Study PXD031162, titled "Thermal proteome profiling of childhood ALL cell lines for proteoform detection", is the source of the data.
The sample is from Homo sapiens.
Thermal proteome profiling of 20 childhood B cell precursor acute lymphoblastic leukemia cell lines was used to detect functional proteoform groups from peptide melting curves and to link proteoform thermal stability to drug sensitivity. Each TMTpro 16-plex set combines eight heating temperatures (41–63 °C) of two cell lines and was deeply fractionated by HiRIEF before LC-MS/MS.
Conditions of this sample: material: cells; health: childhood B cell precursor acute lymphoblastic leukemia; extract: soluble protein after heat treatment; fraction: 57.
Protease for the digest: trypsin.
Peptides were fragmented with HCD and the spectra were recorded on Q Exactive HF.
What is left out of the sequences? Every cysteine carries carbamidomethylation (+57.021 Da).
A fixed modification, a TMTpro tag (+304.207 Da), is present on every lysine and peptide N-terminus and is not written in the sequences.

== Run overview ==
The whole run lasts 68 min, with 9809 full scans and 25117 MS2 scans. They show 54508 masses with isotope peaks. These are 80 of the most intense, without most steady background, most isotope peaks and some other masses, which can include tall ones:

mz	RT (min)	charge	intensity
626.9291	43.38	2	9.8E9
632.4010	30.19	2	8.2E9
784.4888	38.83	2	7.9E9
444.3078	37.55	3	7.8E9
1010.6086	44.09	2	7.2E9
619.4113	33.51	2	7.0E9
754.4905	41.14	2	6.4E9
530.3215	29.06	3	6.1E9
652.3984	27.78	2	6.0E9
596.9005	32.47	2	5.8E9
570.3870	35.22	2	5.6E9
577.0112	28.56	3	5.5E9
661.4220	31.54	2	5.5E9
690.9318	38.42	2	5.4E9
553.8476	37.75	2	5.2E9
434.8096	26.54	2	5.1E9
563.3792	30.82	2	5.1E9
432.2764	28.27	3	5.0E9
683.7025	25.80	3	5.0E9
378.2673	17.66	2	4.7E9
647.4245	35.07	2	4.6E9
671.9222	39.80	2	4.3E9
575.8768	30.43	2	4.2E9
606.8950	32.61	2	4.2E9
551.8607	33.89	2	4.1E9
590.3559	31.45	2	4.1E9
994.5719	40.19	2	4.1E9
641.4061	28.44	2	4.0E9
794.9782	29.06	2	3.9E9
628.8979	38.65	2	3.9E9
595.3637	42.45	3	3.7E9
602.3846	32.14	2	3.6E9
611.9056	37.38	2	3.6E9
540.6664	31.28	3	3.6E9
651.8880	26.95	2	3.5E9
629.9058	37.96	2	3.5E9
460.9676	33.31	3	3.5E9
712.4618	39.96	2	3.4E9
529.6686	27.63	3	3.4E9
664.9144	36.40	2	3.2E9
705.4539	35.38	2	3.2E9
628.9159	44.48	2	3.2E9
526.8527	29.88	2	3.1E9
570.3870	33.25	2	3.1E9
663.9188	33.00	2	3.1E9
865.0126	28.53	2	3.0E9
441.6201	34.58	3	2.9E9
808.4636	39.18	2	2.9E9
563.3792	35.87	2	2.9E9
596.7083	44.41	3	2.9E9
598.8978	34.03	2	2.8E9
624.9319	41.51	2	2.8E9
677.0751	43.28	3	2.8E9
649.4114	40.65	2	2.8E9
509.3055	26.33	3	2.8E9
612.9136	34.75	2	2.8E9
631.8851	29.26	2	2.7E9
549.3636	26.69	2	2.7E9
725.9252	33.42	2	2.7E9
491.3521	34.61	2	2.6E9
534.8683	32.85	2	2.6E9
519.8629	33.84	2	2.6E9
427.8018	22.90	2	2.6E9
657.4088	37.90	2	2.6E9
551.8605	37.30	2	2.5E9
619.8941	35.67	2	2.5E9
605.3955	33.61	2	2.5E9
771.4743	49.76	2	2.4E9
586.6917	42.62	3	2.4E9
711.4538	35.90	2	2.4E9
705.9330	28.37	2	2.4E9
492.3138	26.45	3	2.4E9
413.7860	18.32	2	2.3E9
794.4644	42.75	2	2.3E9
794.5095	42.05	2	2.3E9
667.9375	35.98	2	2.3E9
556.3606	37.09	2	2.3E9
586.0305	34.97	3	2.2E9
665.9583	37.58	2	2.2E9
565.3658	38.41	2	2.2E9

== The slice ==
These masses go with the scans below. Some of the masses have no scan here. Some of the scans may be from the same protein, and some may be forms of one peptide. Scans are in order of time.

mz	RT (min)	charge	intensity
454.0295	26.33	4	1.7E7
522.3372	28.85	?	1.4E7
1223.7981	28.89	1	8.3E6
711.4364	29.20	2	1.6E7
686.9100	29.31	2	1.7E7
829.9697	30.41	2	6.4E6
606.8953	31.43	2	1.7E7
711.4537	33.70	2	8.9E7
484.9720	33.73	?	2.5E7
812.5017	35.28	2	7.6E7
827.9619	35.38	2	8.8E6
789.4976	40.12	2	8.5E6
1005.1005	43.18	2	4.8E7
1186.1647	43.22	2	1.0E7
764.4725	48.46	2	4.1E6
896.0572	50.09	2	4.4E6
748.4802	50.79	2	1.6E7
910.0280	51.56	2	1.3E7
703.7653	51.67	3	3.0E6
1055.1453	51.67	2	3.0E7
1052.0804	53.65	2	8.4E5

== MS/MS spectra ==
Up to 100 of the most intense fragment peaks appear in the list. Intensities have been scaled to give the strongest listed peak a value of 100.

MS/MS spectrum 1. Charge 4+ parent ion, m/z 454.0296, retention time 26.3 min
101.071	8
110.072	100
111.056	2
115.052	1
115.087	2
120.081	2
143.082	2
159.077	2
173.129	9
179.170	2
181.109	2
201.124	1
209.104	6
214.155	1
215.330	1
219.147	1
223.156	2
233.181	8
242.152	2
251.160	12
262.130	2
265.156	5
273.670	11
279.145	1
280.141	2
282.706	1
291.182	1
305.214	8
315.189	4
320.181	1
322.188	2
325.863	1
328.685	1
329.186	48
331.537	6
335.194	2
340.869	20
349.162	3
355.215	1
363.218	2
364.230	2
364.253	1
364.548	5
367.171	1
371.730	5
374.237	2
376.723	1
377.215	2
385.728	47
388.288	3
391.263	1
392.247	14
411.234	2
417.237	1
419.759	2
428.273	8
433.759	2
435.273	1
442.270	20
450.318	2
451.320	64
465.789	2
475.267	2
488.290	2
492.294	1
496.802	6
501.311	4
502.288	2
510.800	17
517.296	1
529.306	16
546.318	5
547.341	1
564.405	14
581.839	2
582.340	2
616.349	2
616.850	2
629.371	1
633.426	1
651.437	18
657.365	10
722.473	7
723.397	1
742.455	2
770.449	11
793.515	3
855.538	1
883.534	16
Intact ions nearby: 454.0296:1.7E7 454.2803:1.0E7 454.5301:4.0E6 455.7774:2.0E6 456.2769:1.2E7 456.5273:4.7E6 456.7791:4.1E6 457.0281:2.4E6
Best hit: SHQLIHAASLK (confident, 99%)
Interpreted peaks:
immonium H: 110.072
y1: 451.320
b3++: 329.186
b4++: 385.728
b5++: 442.270
b6+++: 340.869
y3: 651.437
b6++: 510.800
b5: 883.534
b2: 529.306
b1: 392.247
y2: 564.405
b4: 770.449
b3: 657.365
int SL-CO: 173.129
intact tag: 305.214
immonium Q: 101.071
y4: 722.473
int HA: 209.104
b7++: 546.318
b2++: 265.156
b7+++: 364.548
a2: 501.311
y5: 793.515
b5-NH3++: 433.759
int QL: 242.152
int HA-CO: 181.109
b4-NH3++: 377.215
b8++ M+1: 582.340
b8++: 581.839
a4: 742.455
int AA: 143.082
int AS: 159.077
int AA-CO: 115.087
y6++: 465.789
b6-NH3++: 502.288
b9-H2O++ M+1: 616.850
int HAA: 280.141
b9-H2O++: 616.349
int IHA: 322.188
a1: 364.253
b9+++: 417.237
b4-H2O++: 376.723
int LIHA: 435.273
int SL: 201.124
a5: 855.538
b3-H2O++: 320.181
a3: 629.371
int HQLI: 492.294
int QL-CO: 214.155
int HAAS: 367.171
y3-H2O: 633.426
y2++: 282.706

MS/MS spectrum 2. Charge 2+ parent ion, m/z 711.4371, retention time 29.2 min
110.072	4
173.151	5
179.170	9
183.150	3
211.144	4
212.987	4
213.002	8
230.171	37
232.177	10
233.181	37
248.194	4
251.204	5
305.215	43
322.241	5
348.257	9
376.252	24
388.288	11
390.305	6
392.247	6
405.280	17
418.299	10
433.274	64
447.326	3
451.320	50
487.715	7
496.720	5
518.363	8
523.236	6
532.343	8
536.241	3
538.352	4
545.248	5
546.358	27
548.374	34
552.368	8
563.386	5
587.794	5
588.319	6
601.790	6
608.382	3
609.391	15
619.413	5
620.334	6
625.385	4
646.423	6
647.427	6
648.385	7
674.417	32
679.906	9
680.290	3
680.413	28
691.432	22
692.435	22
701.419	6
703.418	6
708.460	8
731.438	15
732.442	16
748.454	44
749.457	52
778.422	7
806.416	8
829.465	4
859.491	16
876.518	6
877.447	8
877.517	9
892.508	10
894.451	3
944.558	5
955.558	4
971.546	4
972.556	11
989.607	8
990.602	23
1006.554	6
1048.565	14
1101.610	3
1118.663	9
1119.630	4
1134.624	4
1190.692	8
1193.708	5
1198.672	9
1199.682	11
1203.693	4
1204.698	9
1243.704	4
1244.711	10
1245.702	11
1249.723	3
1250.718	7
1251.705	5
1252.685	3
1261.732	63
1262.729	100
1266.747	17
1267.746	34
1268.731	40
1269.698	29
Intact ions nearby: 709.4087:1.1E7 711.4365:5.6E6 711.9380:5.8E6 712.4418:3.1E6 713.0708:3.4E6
Best hit: QLQGPE(me)K (probable, 90%)
Interpreted peaks:
b1: 433.274
y1: 451.320
y4: 748.454
intact tag: 305.215
b3: 674.417
b2: 546.358
y3: 691.432
a1: 405.280
y5-NH3: 859.491
b4: 731.438
a2: 518.363
y5: 876.518
a3: 646.423
b6: 971.546

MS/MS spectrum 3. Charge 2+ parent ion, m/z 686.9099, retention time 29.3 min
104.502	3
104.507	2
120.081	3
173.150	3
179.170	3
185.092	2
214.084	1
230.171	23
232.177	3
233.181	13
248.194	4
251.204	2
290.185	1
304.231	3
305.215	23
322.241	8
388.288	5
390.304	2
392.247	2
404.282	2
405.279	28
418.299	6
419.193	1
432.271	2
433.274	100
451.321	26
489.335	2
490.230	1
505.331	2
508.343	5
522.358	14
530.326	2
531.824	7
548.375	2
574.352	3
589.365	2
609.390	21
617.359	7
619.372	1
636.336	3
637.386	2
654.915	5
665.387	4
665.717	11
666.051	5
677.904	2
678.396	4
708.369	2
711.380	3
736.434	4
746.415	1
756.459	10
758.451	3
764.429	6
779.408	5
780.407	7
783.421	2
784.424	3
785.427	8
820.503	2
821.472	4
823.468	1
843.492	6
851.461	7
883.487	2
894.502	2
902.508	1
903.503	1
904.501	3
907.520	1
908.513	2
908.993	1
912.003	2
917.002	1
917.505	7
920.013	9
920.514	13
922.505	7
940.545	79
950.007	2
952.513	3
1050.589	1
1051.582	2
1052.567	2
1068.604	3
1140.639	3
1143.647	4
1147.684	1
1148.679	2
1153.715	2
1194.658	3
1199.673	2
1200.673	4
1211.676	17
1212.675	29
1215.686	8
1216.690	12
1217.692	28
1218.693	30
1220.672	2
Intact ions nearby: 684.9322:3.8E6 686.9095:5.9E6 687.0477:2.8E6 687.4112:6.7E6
Best hit: QPSFSAK (confident, 99%)
Interpreted peaks:
b1: 433.274
y6: 940.545
a1: 405.279
y1: 451.321
intact tag: 305.215
y3: 609.390
y2: 522.358
y4: 756.459
b5: 851.461
b3: 617.359
b6: 922.505
y5: 843.492
b4: 764.429
a4: 736.434
precursor-NH3++: 678.396
immonium F: 120.081
precursor-H2O++: 677.904
b2: 530.326
int PS: 185.092
a6: 894.502
a3: 589.365
y2-NH3: 505.331
int PSFSA: 490.230
b4-H2O: 746.415
a5: 823.468
int PSFS: 419.193

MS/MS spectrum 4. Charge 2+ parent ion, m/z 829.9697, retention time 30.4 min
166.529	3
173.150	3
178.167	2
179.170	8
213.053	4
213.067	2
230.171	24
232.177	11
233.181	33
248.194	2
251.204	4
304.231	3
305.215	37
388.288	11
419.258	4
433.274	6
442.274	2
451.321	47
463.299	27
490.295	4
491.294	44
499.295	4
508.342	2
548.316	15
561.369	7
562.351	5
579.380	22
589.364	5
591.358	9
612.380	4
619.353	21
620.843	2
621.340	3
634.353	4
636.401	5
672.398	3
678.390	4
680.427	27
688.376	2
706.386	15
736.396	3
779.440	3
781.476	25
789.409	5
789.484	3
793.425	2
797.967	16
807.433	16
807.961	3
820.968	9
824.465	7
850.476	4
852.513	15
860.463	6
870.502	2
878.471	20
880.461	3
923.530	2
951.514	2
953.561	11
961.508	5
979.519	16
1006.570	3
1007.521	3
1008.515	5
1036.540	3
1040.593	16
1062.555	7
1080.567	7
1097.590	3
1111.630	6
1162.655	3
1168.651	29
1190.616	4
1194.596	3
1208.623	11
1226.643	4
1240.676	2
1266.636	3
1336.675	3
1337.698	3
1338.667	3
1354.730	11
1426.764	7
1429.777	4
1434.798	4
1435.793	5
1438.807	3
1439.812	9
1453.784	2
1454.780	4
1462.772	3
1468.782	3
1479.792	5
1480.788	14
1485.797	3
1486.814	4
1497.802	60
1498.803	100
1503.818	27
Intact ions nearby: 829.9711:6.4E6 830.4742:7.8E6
Best hit: WGASTATTQK (confident, 99%)
Interpreted peaks:
y1: 451.321
b1: 491.294
intact tag: 305.215
y9: 1168.651
a1: 463.299
y3: 680.427
y4: 781.476
y2: 579.380
b3: 619.353
b6: 878.471
y7: 1040.593
b7: 979.519
b5: 807.433
b2: 548.316
y5: 852.513
b4: 706.386
b9: 1208.623
y6: 953.561
a3: 591.358
precursor-H2O++: 820.968
b8-H2O: 1062.555
y2-H2O: 561.369
b8: 1080.567
y8: 1111.630
b6-H2O: 860.463
y2-NH3: 562.351
b7-H2O: 961.508
b9-H2O: 1190.616
a4: 678.390
a6: 850.476
a5: 779.440
b4-H2O: 688.376

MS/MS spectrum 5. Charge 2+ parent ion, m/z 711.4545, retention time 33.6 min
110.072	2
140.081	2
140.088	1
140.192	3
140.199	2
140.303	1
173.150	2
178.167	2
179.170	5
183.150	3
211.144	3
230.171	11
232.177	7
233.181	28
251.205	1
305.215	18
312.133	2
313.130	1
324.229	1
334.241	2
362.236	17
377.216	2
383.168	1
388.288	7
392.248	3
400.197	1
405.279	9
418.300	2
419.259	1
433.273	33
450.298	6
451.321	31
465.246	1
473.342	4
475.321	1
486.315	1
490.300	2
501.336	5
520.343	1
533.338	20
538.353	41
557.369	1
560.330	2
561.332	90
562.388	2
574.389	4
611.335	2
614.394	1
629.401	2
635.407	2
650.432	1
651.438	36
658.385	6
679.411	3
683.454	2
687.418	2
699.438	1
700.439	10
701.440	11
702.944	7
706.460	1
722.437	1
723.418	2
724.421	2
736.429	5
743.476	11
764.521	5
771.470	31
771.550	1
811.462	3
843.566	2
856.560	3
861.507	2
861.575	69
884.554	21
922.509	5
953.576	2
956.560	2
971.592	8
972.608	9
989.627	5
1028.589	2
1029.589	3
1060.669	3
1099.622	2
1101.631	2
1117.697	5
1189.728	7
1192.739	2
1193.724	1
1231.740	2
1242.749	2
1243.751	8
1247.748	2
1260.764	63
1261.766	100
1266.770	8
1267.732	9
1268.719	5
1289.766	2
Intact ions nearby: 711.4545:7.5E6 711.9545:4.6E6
Best hit: GAQPILSK (confident, 99%)
Interpreted peaks:
b3: 561.332
y5: 861.575
y2: 538.353
y3: 651.438
b2: 433.273
b5: 771.470
y1: 451.321
b6: 884.554
a3: 533.338
intact tag: 305.215
b1: 362.236
a5: 743.476
y6-NH3: 972.608
a2: 405.279
b7: 971.592
precursor-NH3++: 702.944
b4: 658.385
y4: 764.521
y6: 989.627
y7: 1060.669
int PI-CO: 183.150
a6: 856.560
int PI: 211.144
y5-H2O: 843.566
b7-H2O: 953.576
a1: 334.241
y6-H2O++: 486.315
int PIL: 324.229
y2-H2O: 520.343

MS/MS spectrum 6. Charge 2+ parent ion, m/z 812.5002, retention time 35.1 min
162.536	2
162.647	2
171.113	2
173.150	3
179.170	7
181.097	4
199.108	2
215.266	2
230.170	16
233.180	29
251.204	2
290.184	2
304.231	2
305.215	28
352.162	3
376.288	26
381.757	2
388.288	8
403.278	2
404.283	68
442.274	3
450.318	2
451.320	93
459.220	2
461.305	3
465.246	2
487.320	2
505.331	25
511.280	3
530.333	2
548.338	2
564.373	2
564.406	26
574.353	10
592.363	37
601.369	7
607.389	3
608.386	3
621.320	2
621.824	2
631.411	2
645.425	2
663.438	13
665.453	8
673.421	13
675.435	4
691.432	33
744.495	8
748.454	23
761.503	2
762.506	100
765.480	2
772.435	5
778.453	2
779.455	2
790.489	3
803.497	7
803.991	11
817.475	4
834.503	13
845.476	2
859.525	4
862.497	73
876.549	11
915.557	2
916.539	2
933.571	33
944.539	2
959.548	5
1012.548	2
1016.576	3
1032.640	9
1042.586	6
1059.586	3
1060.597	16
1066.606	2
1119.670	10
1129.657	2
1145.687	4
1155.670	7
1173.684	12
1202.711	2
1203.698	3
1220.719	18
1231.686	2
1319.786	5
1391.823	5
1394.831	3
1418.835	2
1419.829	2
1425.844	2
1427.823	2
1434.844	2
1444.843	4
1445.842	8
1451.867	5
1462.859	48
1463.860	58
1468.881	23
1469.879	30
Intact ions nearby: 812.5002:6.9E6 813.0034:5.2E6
Best hit: VTSVGNPTIK (confident, 99%)
Interpreted peaks:
y4: 762.506
y1: 451.320
b6: 862.497
b1: 404.283
b3: 592.363
y6: 933.571
b4: 691.432
intact tag: 305.215
y2: 564.406
a1: 376.288
b2: 505.331
b5: 748.454
y9: 1220.719
b8: 1060.597
a4: 663.438
b4-H2O: 673.421
a6: 834.503
b9: 1173.684
y5: 876.549
precursor-NH3++: 803.991
b3-H2O: 574.353
y8: 1119.670
y7: 1032.640
y4-H2O: 744.495
y3: 665.453
precursor-H2O++: 803.497
b9-H2O: 1155.670
b8-H2O: 1042.586
b7: 959.548
int PT-H2O: 181.097
a9: 1145.687
y5-NH3: 859.525
y9-NH3: 1203.698
a3: 564.373
int PT: 199.108
int PT-CO: 171.113
b6-NH3: 845.476
y6-H2O: 915.557
y9-H2O: 1202.711
y6-NH3: 916.539
b2-H2O: 487.320

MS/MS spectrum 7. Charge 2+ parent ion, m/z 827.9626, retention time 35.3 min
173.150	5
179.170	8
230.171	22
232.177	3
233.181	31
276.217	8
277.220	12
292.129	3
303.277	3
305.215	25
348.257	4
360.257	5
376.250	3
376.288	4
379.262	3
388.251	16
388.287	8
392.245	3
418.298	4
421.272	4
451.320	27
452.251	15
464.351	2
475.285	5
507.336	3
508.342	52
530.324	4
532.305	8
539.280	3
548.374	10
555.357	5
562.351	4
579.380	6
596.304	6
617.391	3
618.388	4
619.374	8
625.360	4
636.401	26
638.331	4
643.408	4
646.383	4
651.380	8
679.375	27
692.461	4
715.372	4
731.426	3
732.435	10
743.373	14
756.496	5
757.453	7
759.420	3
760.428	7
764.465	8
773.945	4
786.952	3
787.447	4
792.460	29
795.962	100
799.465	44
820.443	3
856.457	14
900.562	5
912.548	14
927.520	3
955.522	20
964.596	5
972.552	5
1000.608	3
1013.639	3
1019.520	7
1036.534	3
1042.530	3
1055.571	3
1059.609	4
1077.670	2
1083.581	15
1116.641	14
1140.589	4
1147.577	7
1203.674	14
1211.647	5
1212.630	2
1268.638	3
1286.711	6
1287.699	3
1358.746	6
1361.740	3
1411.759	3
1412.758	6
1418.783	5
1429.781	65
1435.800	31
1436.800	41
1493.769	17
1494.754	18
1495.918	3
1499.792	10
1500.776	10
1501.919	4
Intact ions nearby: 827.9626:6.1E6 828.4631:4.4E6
Best hit: M(ox)SGFIYQGK (confident, 99%)
Interpreted peaks:
precursor-CH4SO++: 795.962
y2: 508.342
y4: 799.465
b5-CH4SO: 792.460
y1: 451.320
b4-CH4SO: 679.375
y3: 636.401
intact tag: 305.215
b6-CH4SO: 955.522
b7-CH4SO: 1083.581
b1: 452.251
b4: 743.373
y8: 1203.674
b5: 856.457
y7: 1116.641
y5: 912.548
y3-NH3: 619.374
b3-CH4SO: 532.305
b6: 1019.520
b7: 1147.577
b3: 596.304
b2-CH4SO: 475.285
y6: 1059.609
y3-H2O: 618.388
int SGF: 292.129
b2: 539.280

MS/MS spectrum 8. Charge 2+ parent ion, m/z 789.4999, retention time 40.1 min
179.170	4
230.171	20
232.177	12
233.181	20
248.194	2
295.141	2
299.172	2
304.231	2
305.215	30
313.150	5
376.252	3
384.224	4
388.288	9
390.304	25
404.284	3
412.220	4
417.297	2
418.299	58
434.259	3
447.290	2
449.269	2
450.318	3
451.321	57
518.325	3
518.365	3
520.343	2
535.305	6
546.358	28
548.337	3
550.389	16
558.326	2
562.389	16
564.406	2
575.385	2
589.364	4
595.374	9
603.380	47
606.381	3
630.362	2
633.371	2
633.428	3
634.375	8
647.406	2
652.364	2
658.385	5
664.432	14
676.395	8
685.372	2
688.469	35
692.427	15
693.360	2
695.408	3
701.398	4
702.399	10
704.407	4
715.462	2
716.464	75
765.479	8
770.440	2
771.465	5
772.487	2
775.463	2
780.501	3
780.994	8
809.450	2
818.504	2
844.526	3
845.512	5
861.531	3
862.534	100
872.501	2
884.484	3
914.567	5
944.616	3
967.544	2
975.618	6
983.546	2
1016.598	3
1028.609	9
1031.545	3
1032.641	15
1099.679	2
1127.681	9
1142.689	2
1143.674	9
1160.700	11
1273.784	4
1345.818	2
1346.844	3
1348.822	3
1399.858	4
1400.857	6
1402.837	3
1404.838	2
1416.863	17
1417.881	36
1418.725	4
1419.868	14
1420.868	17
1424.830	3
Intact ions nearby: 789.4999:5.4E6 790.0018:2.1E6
Best hit: IQGLPTNVK (confident, 99%)
Interpreted peaks:
y5: 862.534
b4: 716.464
b1: 418.299
y1: 451.321
b3: 603.380
a4: 688.469
intact tag: 305.215
b2: 546.358
a1: 390.304
y2: 550.389
y7: 1032.641
y3: 664.432
y8: 1160.700
y8-NH3: 1143.674
b7: 1028.609
b8: 1127.681
y4: 765.479
y6: 975.618
int PTN: 313.150
b6: 914.567
y5-NH3: 845.512
int PTNV: 412.220
y5-H2O: 844.526
precursor-H2O++: 780.501
a2: 518.365
y8-H2O: 1142.689
int QGL: 299.172
y3-NH3: 647.406
a8: 1099.679
int PTN-H2O: 295.141
a3: 575.385

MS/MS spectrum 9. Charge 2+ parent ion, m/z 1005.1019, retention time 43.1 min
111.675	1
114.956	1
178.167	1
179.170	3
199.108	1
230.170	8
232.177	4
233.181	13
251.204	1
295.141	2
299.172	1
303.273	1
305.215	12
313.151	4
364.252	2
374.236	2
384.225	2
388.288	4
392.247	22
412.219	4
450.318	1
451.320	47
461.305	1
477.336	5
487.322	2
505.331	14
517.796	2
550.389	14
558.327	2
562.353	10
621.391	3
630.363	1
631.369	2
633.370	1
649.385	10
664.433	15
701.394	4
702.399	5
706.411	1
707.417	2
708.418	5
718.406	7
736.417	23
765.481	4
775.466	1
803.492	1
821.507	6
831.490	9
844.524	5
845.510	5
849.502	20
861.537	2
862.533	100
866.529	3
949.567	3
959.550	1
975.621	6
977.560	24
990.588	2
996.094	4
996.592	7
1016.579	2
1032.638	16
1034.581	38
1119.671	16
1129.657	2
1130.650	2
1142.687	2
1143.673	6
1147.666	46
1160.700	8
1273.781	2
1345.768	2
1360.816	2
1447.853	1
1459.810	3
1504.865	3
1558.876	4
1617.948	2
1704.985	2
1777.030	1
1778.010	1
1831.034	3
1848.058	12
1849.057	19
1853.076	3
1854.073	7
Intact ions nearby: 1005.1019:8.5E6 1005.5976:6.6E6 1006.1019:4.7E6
Relative to scan 8, the neutral mass is about 431.20 Da heavier. Shared peaks include scan 8's y1, y2, y3, y4, y5, y6, y7 and y8. Shifted by that mass: scan 8's b1 to 849.502 (b6 here), b2 to 977.560 (b7 here), b3 to 1034.581 (b8 here), b4 to 1147.666 (b9 here), b6 to 1345.768 (b11 here).
Best hit: SLGSSIQGLPTNVK (confident, 99%)
Interpreted peaks:
y5: 862.533
y1: 451.320
b9: 1147.666
b8: 1034.581
b7: 977.560
b5: 736.417
b1: 392.247
b6: 849.502
y7: 1032.638
a9: 1119.671
y3: 664.433
y2: 550.389
b2: 505.331
intact tag: 305.215
b4: 649.385
b3: 562.353
b6-H2O: 831.490
y8: 1160.700
b5-H2O: 718.406
precursor-NH3++: 996.592
a6: 821.507
y8-NH3: 1143.673
y6: 975.621
a5: 708.418
y5-NH3: 845.510
a2: 477.336
y5-H2O: 844.524
int PTNV: 412.219
b13: 1558.876
y4: 765.481
precursor-H2O++: 996.094
int PTN: 313.151
b12: 1459.810
y12: 1504.865
a4: 621.391
a7: 949.567
b4-H2O: 631.369
b9-NH3: 1130.650
a1: 364.252
y9: 1273.781
y10: 1360.816
b11: 1345.768
int PTN-H2O: 295.141
b9-H2O: 1129.657
b2-H2O: 487.322
y8-H2O: 1142.687
b8-H2O: 1016.579
y13: 1617.948
b7-H2O: 959.550
int IQG: 299.172
y11: 1447.853
int PT: 199.108

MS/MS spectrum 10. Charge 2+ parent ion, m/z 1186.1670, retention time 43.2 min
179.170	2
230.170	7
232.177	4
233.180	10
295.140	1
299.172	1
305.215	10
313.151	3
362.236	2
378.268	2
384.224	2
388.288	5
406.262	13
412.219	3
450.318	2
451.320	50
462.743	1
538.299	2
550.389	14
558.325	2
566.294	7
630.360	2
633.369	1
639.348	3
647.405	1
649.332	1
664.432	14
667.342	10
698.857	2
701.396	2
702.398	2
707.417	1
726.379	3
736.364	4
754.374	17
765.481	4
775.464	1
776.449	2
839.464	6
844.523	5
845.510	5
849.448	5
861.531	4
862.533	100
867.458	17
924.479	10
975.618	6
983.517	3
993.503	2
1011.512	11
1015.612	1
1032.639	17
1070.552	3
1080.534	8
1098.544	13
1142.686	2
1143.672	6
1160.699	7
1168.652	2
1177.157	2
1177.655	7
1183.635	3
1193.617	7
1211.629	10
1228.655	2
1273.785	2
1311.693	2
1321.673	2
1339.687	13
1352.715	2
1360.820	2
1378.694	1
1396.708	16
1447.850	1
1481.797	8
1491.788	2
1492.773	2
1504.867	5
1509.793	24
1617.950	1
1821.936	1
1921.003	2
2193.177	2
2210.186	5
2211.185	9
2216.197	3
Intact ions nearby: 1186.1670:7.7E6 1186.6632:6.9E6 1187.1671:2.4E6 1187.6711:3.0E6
Compared with scan 9, this peptide measures about 362.13 Da heavier. The peaks in common include that scan's y6, y7, y8, y9, y10, y11, y12 and y13. Shifted by that mass: that scan's b1 to 754.374 (b4 here), b2 to 867.458 (b5 here), b3 to 924.479 (b6 here), b4 to 1011.512 (b7 here), b5 to 1098.544 (b8 here).
Best hit: TCTSLGSSIQGLPTNVK (confident, 99%)
Interpreted peaks:
y5: 862.533
y1: 451.320
b12: 1509.793
b4: 754.374
b5: 867.458
y7: 1032.639
b11: 1396.708
y2: 550.389
y3: 664.432
b10: 1339.687
b8: 1098.544
b1: 406.262
b7: 1011.512
b9: 1211.629
b3: 667.342
b6: 924.479
intact tag: 305.215
b8-H2O: 1080.534
a12: 1481.797
b9-H2O: 1193.617
b2: 566.294
precursor-NH3++: 1177.655
y8: 1160.699
y6: 975.618
y8-NH3: 1143.672
a5: 839.464
b5-H2O: 849.448
y5-NH3: 845.510
y5-H2O: 844.523
y12: 1504.867
b4-H2O: 736.364
y4: 765.481
a9: 1183.635
int PTN: 313.151
int PTNV: 412.219
a3: 639.348
a4: 726.379
a8: 1070.552
a7: 983.517
y9: 1273.785
y10: 1360.820
precursor-H2O++: 1177.157
b7-H2O: 993.503
b12-H2O: 1491.788
b16: 1921.003
y8-H2O: 1142.686
b12-NH3: 1492.773
a1: 378.268
a2: 538.299
a10: 1311.693
b10-H2O: 1321.673
b11-H2O: 1378.694
y7-NH3: 1015.612
y11: 1447.850
y3-NH3: 647.405
b15: 1821.936
int PTN-H2O: 295.140
b3-H2O: 649.332
int IQG: 299.172
y13: 1617.950

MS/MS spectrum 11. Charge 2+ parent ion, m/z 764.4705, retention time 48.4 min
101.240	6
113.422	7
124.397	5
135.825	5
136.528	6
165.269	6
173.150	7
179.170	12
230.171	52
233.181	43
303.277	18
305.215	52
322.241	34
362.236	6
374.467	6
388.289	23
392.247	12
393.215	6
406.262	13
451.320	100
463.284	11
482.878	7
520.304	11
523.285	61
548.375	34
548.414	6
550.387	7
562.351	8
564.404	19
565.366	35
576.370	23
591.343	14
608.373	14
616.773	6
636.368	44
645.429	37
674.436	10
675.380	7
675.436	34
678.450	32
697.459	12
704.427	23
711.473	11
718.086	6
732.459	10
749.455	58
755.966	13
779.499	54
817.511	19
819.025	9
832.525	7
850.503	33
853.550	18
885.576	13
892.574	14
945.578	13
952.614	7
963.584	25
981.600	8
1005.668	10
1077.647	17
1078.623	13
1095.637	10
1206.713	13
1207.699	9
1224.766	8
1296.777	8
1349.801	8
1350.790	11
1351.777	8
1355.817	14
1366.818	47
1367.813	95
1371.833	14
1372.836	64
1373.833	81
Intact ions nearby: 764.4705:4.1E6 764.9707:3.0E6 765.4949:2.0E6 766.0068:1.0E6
Best hit: W(diox)LITLNK (probable, 90%)
Interpreted peaks:
y1: 451.320
b1: 523.285
b3: 749.455
y4: 779.499
intact tag: 305.215
b2: 636.368
y2: 565.366
b4: 850.503
y3: 678.450
b5: 963.584
a2: 608.373
y5: 892.574
b5-H2O: 945.578
precursor-NH3++: 755.966
y6: 1005.668

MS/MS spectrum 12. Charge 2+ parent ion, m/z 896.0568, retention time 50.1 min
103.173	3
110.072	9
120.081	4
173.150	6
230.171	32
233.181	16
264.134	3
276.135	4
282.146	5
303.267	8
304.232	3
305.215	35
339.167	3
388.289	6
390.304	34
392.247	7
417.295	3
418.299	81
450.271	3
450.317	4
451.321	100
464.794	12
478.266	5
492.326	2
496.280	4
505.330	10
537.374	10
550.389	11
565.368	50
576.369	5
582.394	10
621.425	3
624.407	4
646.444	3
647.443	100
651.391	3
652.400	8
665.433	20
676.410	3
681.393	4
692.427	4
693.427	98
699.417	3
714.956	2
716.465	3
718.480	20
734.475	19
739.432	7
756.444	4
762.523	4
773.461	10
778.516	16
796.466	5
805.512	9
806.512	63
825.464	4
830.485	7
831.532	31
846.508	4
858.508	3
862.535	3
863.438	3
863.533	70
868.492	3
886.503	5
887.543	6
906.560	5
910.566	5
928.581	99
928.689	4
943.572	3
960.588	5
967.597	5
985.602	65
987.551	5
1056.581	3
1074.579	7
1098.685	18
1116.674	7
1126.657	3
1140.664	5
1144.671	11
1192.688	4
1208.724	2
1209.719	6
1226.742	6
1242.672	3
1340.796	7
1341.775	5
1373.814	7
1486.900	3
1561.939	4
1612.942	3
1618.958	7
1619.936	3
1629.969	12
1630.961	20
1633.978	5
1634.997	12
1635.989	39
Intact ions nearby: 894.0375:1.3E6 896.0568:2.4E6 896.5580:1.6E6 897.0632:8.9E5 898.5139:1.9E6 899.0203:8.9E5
Best hit: LFQLGPPSPVK (confident, 99%)
Interpreted peaks:
y1: 451.321
y3: 647.443
y6: 928.581
b3: 693.427
b1: 418.299
b5: 863.533
y7: 985.602
b4: 806.512
b2: 565.368
intact tag: 305.215
a1: 390.304
y5: 831.532
a3: 665.433
y4: 734.475
y8: 1098.685
a4: 778.516
y6++: 464.794
b8: 1144.671
y2: 550.389
a2: 537.374
y10: 1373.814
b10: 1340.796
a8: 1116.674
precursor-NH3++: 887.543
y9: 1226.742
y9-NH3: 1209.719
int PPSPV: 478.266
b6: 960.588
y7-H2O: 967.597
int PPS: 282.146
y6-H2O: 910.566
immonium F: 120.081
b5-NH3: 846.508
int FQ: 276.135
b8-H2O: 1126.657
int PPS-H2O: 264.134
y4-H2O: 716.465
int GPPS: 339.167

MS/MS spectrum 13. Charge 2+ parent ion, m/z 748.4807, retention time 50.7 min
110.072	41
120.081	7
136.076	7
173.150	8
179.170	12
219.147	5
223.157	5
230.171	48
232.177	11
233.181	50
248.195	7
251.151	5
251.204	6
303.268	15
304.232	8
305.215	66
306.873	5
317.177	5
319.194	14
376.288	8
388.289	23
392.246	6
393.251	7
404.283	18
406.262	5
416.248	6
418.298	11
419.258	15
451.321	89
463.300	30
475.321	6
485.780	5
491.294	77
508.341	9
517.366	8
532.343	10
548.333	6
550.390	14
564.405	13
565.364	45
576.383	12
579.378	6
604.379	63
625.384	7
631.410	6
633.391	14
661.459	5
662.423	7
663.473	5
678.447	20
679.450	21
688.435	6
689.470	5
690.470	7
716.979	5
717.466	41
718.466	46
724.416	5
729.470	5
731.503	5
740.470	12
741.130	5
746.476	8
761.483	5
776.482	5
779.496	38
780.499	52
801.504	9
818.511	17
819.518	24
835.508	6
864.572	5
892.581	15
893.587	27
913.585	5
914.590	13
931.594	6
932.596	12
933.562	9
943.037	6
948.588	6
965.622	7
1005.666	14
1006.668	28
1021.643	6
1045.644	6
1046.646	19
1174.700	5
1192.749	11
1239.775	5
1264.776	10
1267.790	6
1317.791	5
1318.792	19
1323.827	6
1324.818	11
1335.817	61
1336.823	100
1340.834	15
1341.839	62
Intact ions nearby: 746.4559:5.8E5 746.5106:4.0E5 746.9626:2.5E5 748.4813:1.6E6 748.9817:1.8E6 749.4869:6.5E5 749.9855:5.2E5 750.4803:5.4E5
Relative to scan 11, this peptide measures about 31.98 Da lighter. Shared peaks include that scan's y1, y2, y3, y4, y5 and y6. Moved by the same mass: that scan's b1 to 491.294, b2 to 604.379, b3 to 717.466, b4 to 818.511, b5 to 931.594.
Best hit: WLITLNK (confident, 98%)
Interpreted peaks:
y1: 451.321
b1: 491.294
intact tag: 305.215
b2: 604.379
y2: 565.364
b3: 717.466
y4: 779.496
a1: 463.300
y3: 678.447
b4: 818.511
y5: 892.581
y6: 1005.666
a2: 576.383
b5: 931.594
y2-NH3: 548.333
b6: 1045.644
a3: 689.470
y4-H2O: 761.483
b5-H2O: 913.585

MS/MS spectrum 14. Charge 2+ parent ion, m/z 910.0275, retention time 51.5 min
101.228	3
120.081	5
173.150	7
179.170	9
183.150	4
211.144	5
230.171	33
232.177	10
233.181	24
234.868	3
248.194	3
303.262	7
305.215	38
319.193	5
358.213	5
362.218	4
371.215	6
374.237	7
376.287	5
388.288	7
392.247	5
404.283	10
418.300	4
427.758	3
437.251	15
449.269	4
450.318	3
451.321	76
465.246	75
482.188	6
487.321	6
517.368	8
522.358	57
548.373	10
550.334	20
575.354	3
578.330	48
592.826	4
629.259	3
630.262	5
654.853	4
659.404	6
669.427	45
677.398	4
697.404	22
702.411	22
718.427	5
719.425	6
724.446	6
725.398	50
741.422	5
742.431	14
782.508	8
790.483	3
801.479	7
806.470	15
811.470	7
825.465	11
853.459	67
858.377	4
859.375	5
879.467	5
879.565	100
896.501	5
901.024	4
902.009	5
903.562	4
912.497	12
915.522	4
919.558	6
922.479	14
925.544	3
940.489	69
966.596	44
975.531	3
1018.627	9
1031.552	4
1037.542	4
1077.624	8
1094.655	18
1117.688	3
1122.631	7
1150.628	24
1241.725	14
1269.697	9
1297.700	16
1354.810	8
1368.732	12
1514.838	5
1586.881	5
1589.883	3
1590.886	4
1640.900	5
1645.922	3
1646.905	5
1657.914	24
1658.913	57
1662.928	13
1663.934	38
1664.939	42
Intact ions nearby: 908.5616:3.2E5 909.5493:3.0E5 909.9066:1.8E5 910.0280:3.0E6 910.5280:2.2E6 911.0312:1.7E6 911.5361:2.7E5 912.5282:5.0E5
Best hit: CLFQSPLFAK (confident, 99%)
Interpreted peaks:
y5: 879.565
y1: 451.321
b1: 465.246
b5: 940.489
b4: 853.459
y2: 522.358
b3: 725.398
b2: 578.330
y3: 669.427
y6: 966.596
intact tag: 305.215
b7: 1150.628
a3: 697.404
a2: 550.334
y7: 1094.655
b8: 1297.700
a1: 437.251
b5-H2O: 922.479
y8: 1241.725
a5: 912.497
b9: 1368.732
a4: 825.465
a8: 1269.697
y7-NH3: 1077.624
y4: 782.508
y9: 1354.810
a7: 1122.631
immonium F: 120.081
int PL: 211.144
int PLF: 358.213
b6: 1037.542
precursor-H2O++: 901.024
int PL-CO: 183.150

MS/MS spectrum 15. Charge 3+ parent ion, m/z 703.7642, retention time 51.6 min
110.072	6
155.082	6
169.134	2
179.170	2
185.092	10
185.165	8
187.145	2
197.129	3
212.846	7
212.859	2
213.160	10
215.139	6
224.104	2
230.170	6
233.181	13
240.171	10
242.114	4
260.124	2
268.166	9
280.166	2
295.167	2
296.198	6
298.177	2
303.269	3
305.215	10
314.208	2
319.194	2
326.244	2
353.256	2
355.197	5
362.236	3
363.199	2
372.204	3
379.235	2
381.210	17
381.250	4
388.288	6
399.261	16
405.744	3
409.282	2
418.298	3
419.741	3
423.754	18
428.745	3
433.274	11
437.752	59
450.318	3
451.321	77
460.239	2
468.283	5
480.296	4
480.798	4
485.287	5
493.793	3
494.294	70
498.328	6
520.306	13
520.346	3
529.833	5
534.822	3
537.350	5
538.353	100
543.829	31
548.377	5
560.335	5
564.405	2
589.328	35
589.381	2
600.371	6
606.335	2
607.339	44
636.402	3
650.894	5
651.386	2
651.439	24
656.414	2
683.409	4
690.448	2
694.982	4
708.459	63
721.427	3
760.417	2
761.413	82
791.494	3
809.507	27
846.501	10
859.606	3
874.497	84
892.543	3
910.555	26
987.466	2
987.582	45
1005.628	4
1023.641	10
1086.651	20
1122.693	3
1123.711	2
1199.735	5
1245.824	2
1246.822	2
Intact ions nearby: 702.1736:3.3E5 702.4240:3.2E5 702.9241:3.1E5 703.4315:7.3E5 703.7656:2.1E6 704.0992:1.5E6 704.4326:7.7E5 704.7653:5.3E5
Best hit: GASSPGILVLTTGLSK (confident, 99%)
Interpreted peaks:
y2: 538.353
b7: 874.497
b6: 761.413
y1: 451.321
y4: 708.459
b8: 987.582
b4: 607.339
b4-H2O: 589.328
y5: 809.507
y6: 910.555
y3: 651.439
b9: 1086.651
b3: 520.306
b2: 433.274
a7: 846.501
intact tag: 305.215
int LV: 213.160
y7: 1023.641
int SP: 185.092
int PGI: 268.166
int LV-CO: 185.165
int PG: 155.082
int LT: 215.139
int VLT-H2O: 296.198
b10: 1199.735
int SPGI: 355.197
int SPG: 242.114
int PGIL: 381.250
y7-H2O: 1005.628
b1: 362.236
y5-H2O: 791.494
int LT-H2O: 197.129
y6-H2O: 892.543
y2-H2O: 520.346
y4-H2O: 690.448
int LT-CO: 187.145
int TTG: 260.124
int ILV: 326.244
int VLT: 314.208
int SPG-H2O: 224.104

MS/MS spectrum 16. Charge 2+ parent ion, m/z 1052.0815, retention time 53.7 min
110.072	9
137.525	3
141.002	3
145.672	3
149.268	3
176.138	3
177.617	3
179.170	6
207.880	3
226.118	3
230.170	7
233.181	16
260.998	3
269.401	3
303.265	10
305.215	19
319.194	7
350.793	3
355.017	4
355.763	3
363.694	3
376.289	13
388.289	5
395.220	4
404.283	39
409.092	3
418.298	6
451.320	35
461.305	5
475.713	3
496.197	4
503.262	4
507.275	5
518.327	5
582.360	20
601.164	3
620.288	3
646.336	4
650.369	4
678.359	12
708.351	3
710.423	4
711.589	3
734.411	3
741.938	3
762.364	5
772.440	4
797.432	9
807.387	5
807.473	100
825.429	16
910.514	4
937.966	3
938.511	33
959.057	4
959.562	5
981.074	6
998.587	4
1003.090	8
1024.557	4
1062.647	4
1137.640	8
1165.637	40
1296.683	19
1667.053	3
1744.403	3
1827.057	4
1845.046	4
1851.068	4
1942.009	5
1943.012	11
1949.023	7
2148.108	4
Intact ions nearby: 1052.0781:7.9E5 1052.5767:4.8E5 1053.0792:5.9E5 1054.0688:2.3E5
Best hit: VGGCFLNLMPQMK (confident, 99%)
Interpreted peaks:
y4: 807.473
b8: 1165.637
b1: 404.283
y1: 451.320
b6: 938.511
y2: 582.360
intact tag: 305.215
b9: 1296.683
b5: 825.429
a1: 376.289
b4: 678.359
a5: 797.432
a8: 1137.640
b2: 461.305
b3: 518.327
a6: 910.514
y3: 710.423
int PQ: 226.118

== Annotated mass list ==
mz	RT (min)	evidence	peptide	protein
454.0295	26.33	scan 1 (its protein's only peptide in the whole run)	SHQLIHAASLK	ZC3HAV1L (rests on one peptide)
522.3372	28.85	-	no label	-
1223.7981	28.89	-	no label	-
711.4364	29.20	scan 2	QLQGPE(me)K	PLIN3
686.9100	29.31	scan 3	QPSFSAK	PTTG1 (or a close relative)
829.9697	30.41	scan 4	WGASTATTQK	ACIN1
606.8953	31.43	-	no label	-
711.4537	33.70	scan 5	GAQPILSK	PLIN3
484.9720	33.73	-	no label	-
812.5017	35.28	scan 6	VTSVGNPTIK	ARHGEF7
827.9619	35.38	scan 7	M(ox)SGFIYQGK	ARHGEF7 (or a close relative)
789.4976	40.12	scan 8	IQGLPTNVK	PLIN3
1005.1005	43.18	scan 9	SLGSSIQGLPTNVK	PLIN3
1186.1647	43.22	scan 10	TCTSLGSSIQGLPTNVK	PLIN3
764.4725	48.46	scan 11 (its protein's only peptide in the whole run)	W(diox)LITLNK	EIF4E (rests on one peptide)
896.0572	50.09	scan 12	LFQLGPPSPVK	PTTG1 (or a close relative)
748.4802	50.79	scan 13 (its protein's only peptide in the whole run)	WLITLNK	EIF4E (rests on one peptide)
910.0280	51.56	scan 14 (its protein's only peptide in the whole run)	CLFQSPLFAK	CARM1 (rests on one peptide)
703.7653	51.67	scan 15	GASSPGILVLTTGLSK	ARHGEF7
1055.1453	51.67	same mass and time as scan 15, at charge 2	GASSPGILVLTTGLSK	ARHGEF7
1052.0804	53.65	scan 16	VGGCFLNLMPQMK	ARHGEF7

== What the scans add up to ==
- Scans 2, 5, 8, 9 and 10: 5 peptides of Perilipin-3 (PLIN3, O60664). These scans cover residues 77-84, 308-314 and 340-356 of its 434 residues.
- Scans 3 and 12: 2 peptides of Securin (PTTG1, O95997). These scans cover residues 85-91 and 158-168 of its 202 residues. Each could also come from a close relative.
- Scans 6, 7, 15 and 16: 4 peptides of Rho guanine nucleotide exchange factor 7 (ARHGEF7, Q14155). These scans cover residues 346-358, 390-405, 517-525 and 579-588 of its 803 residues. 1 of the peptides could also come from a close relative.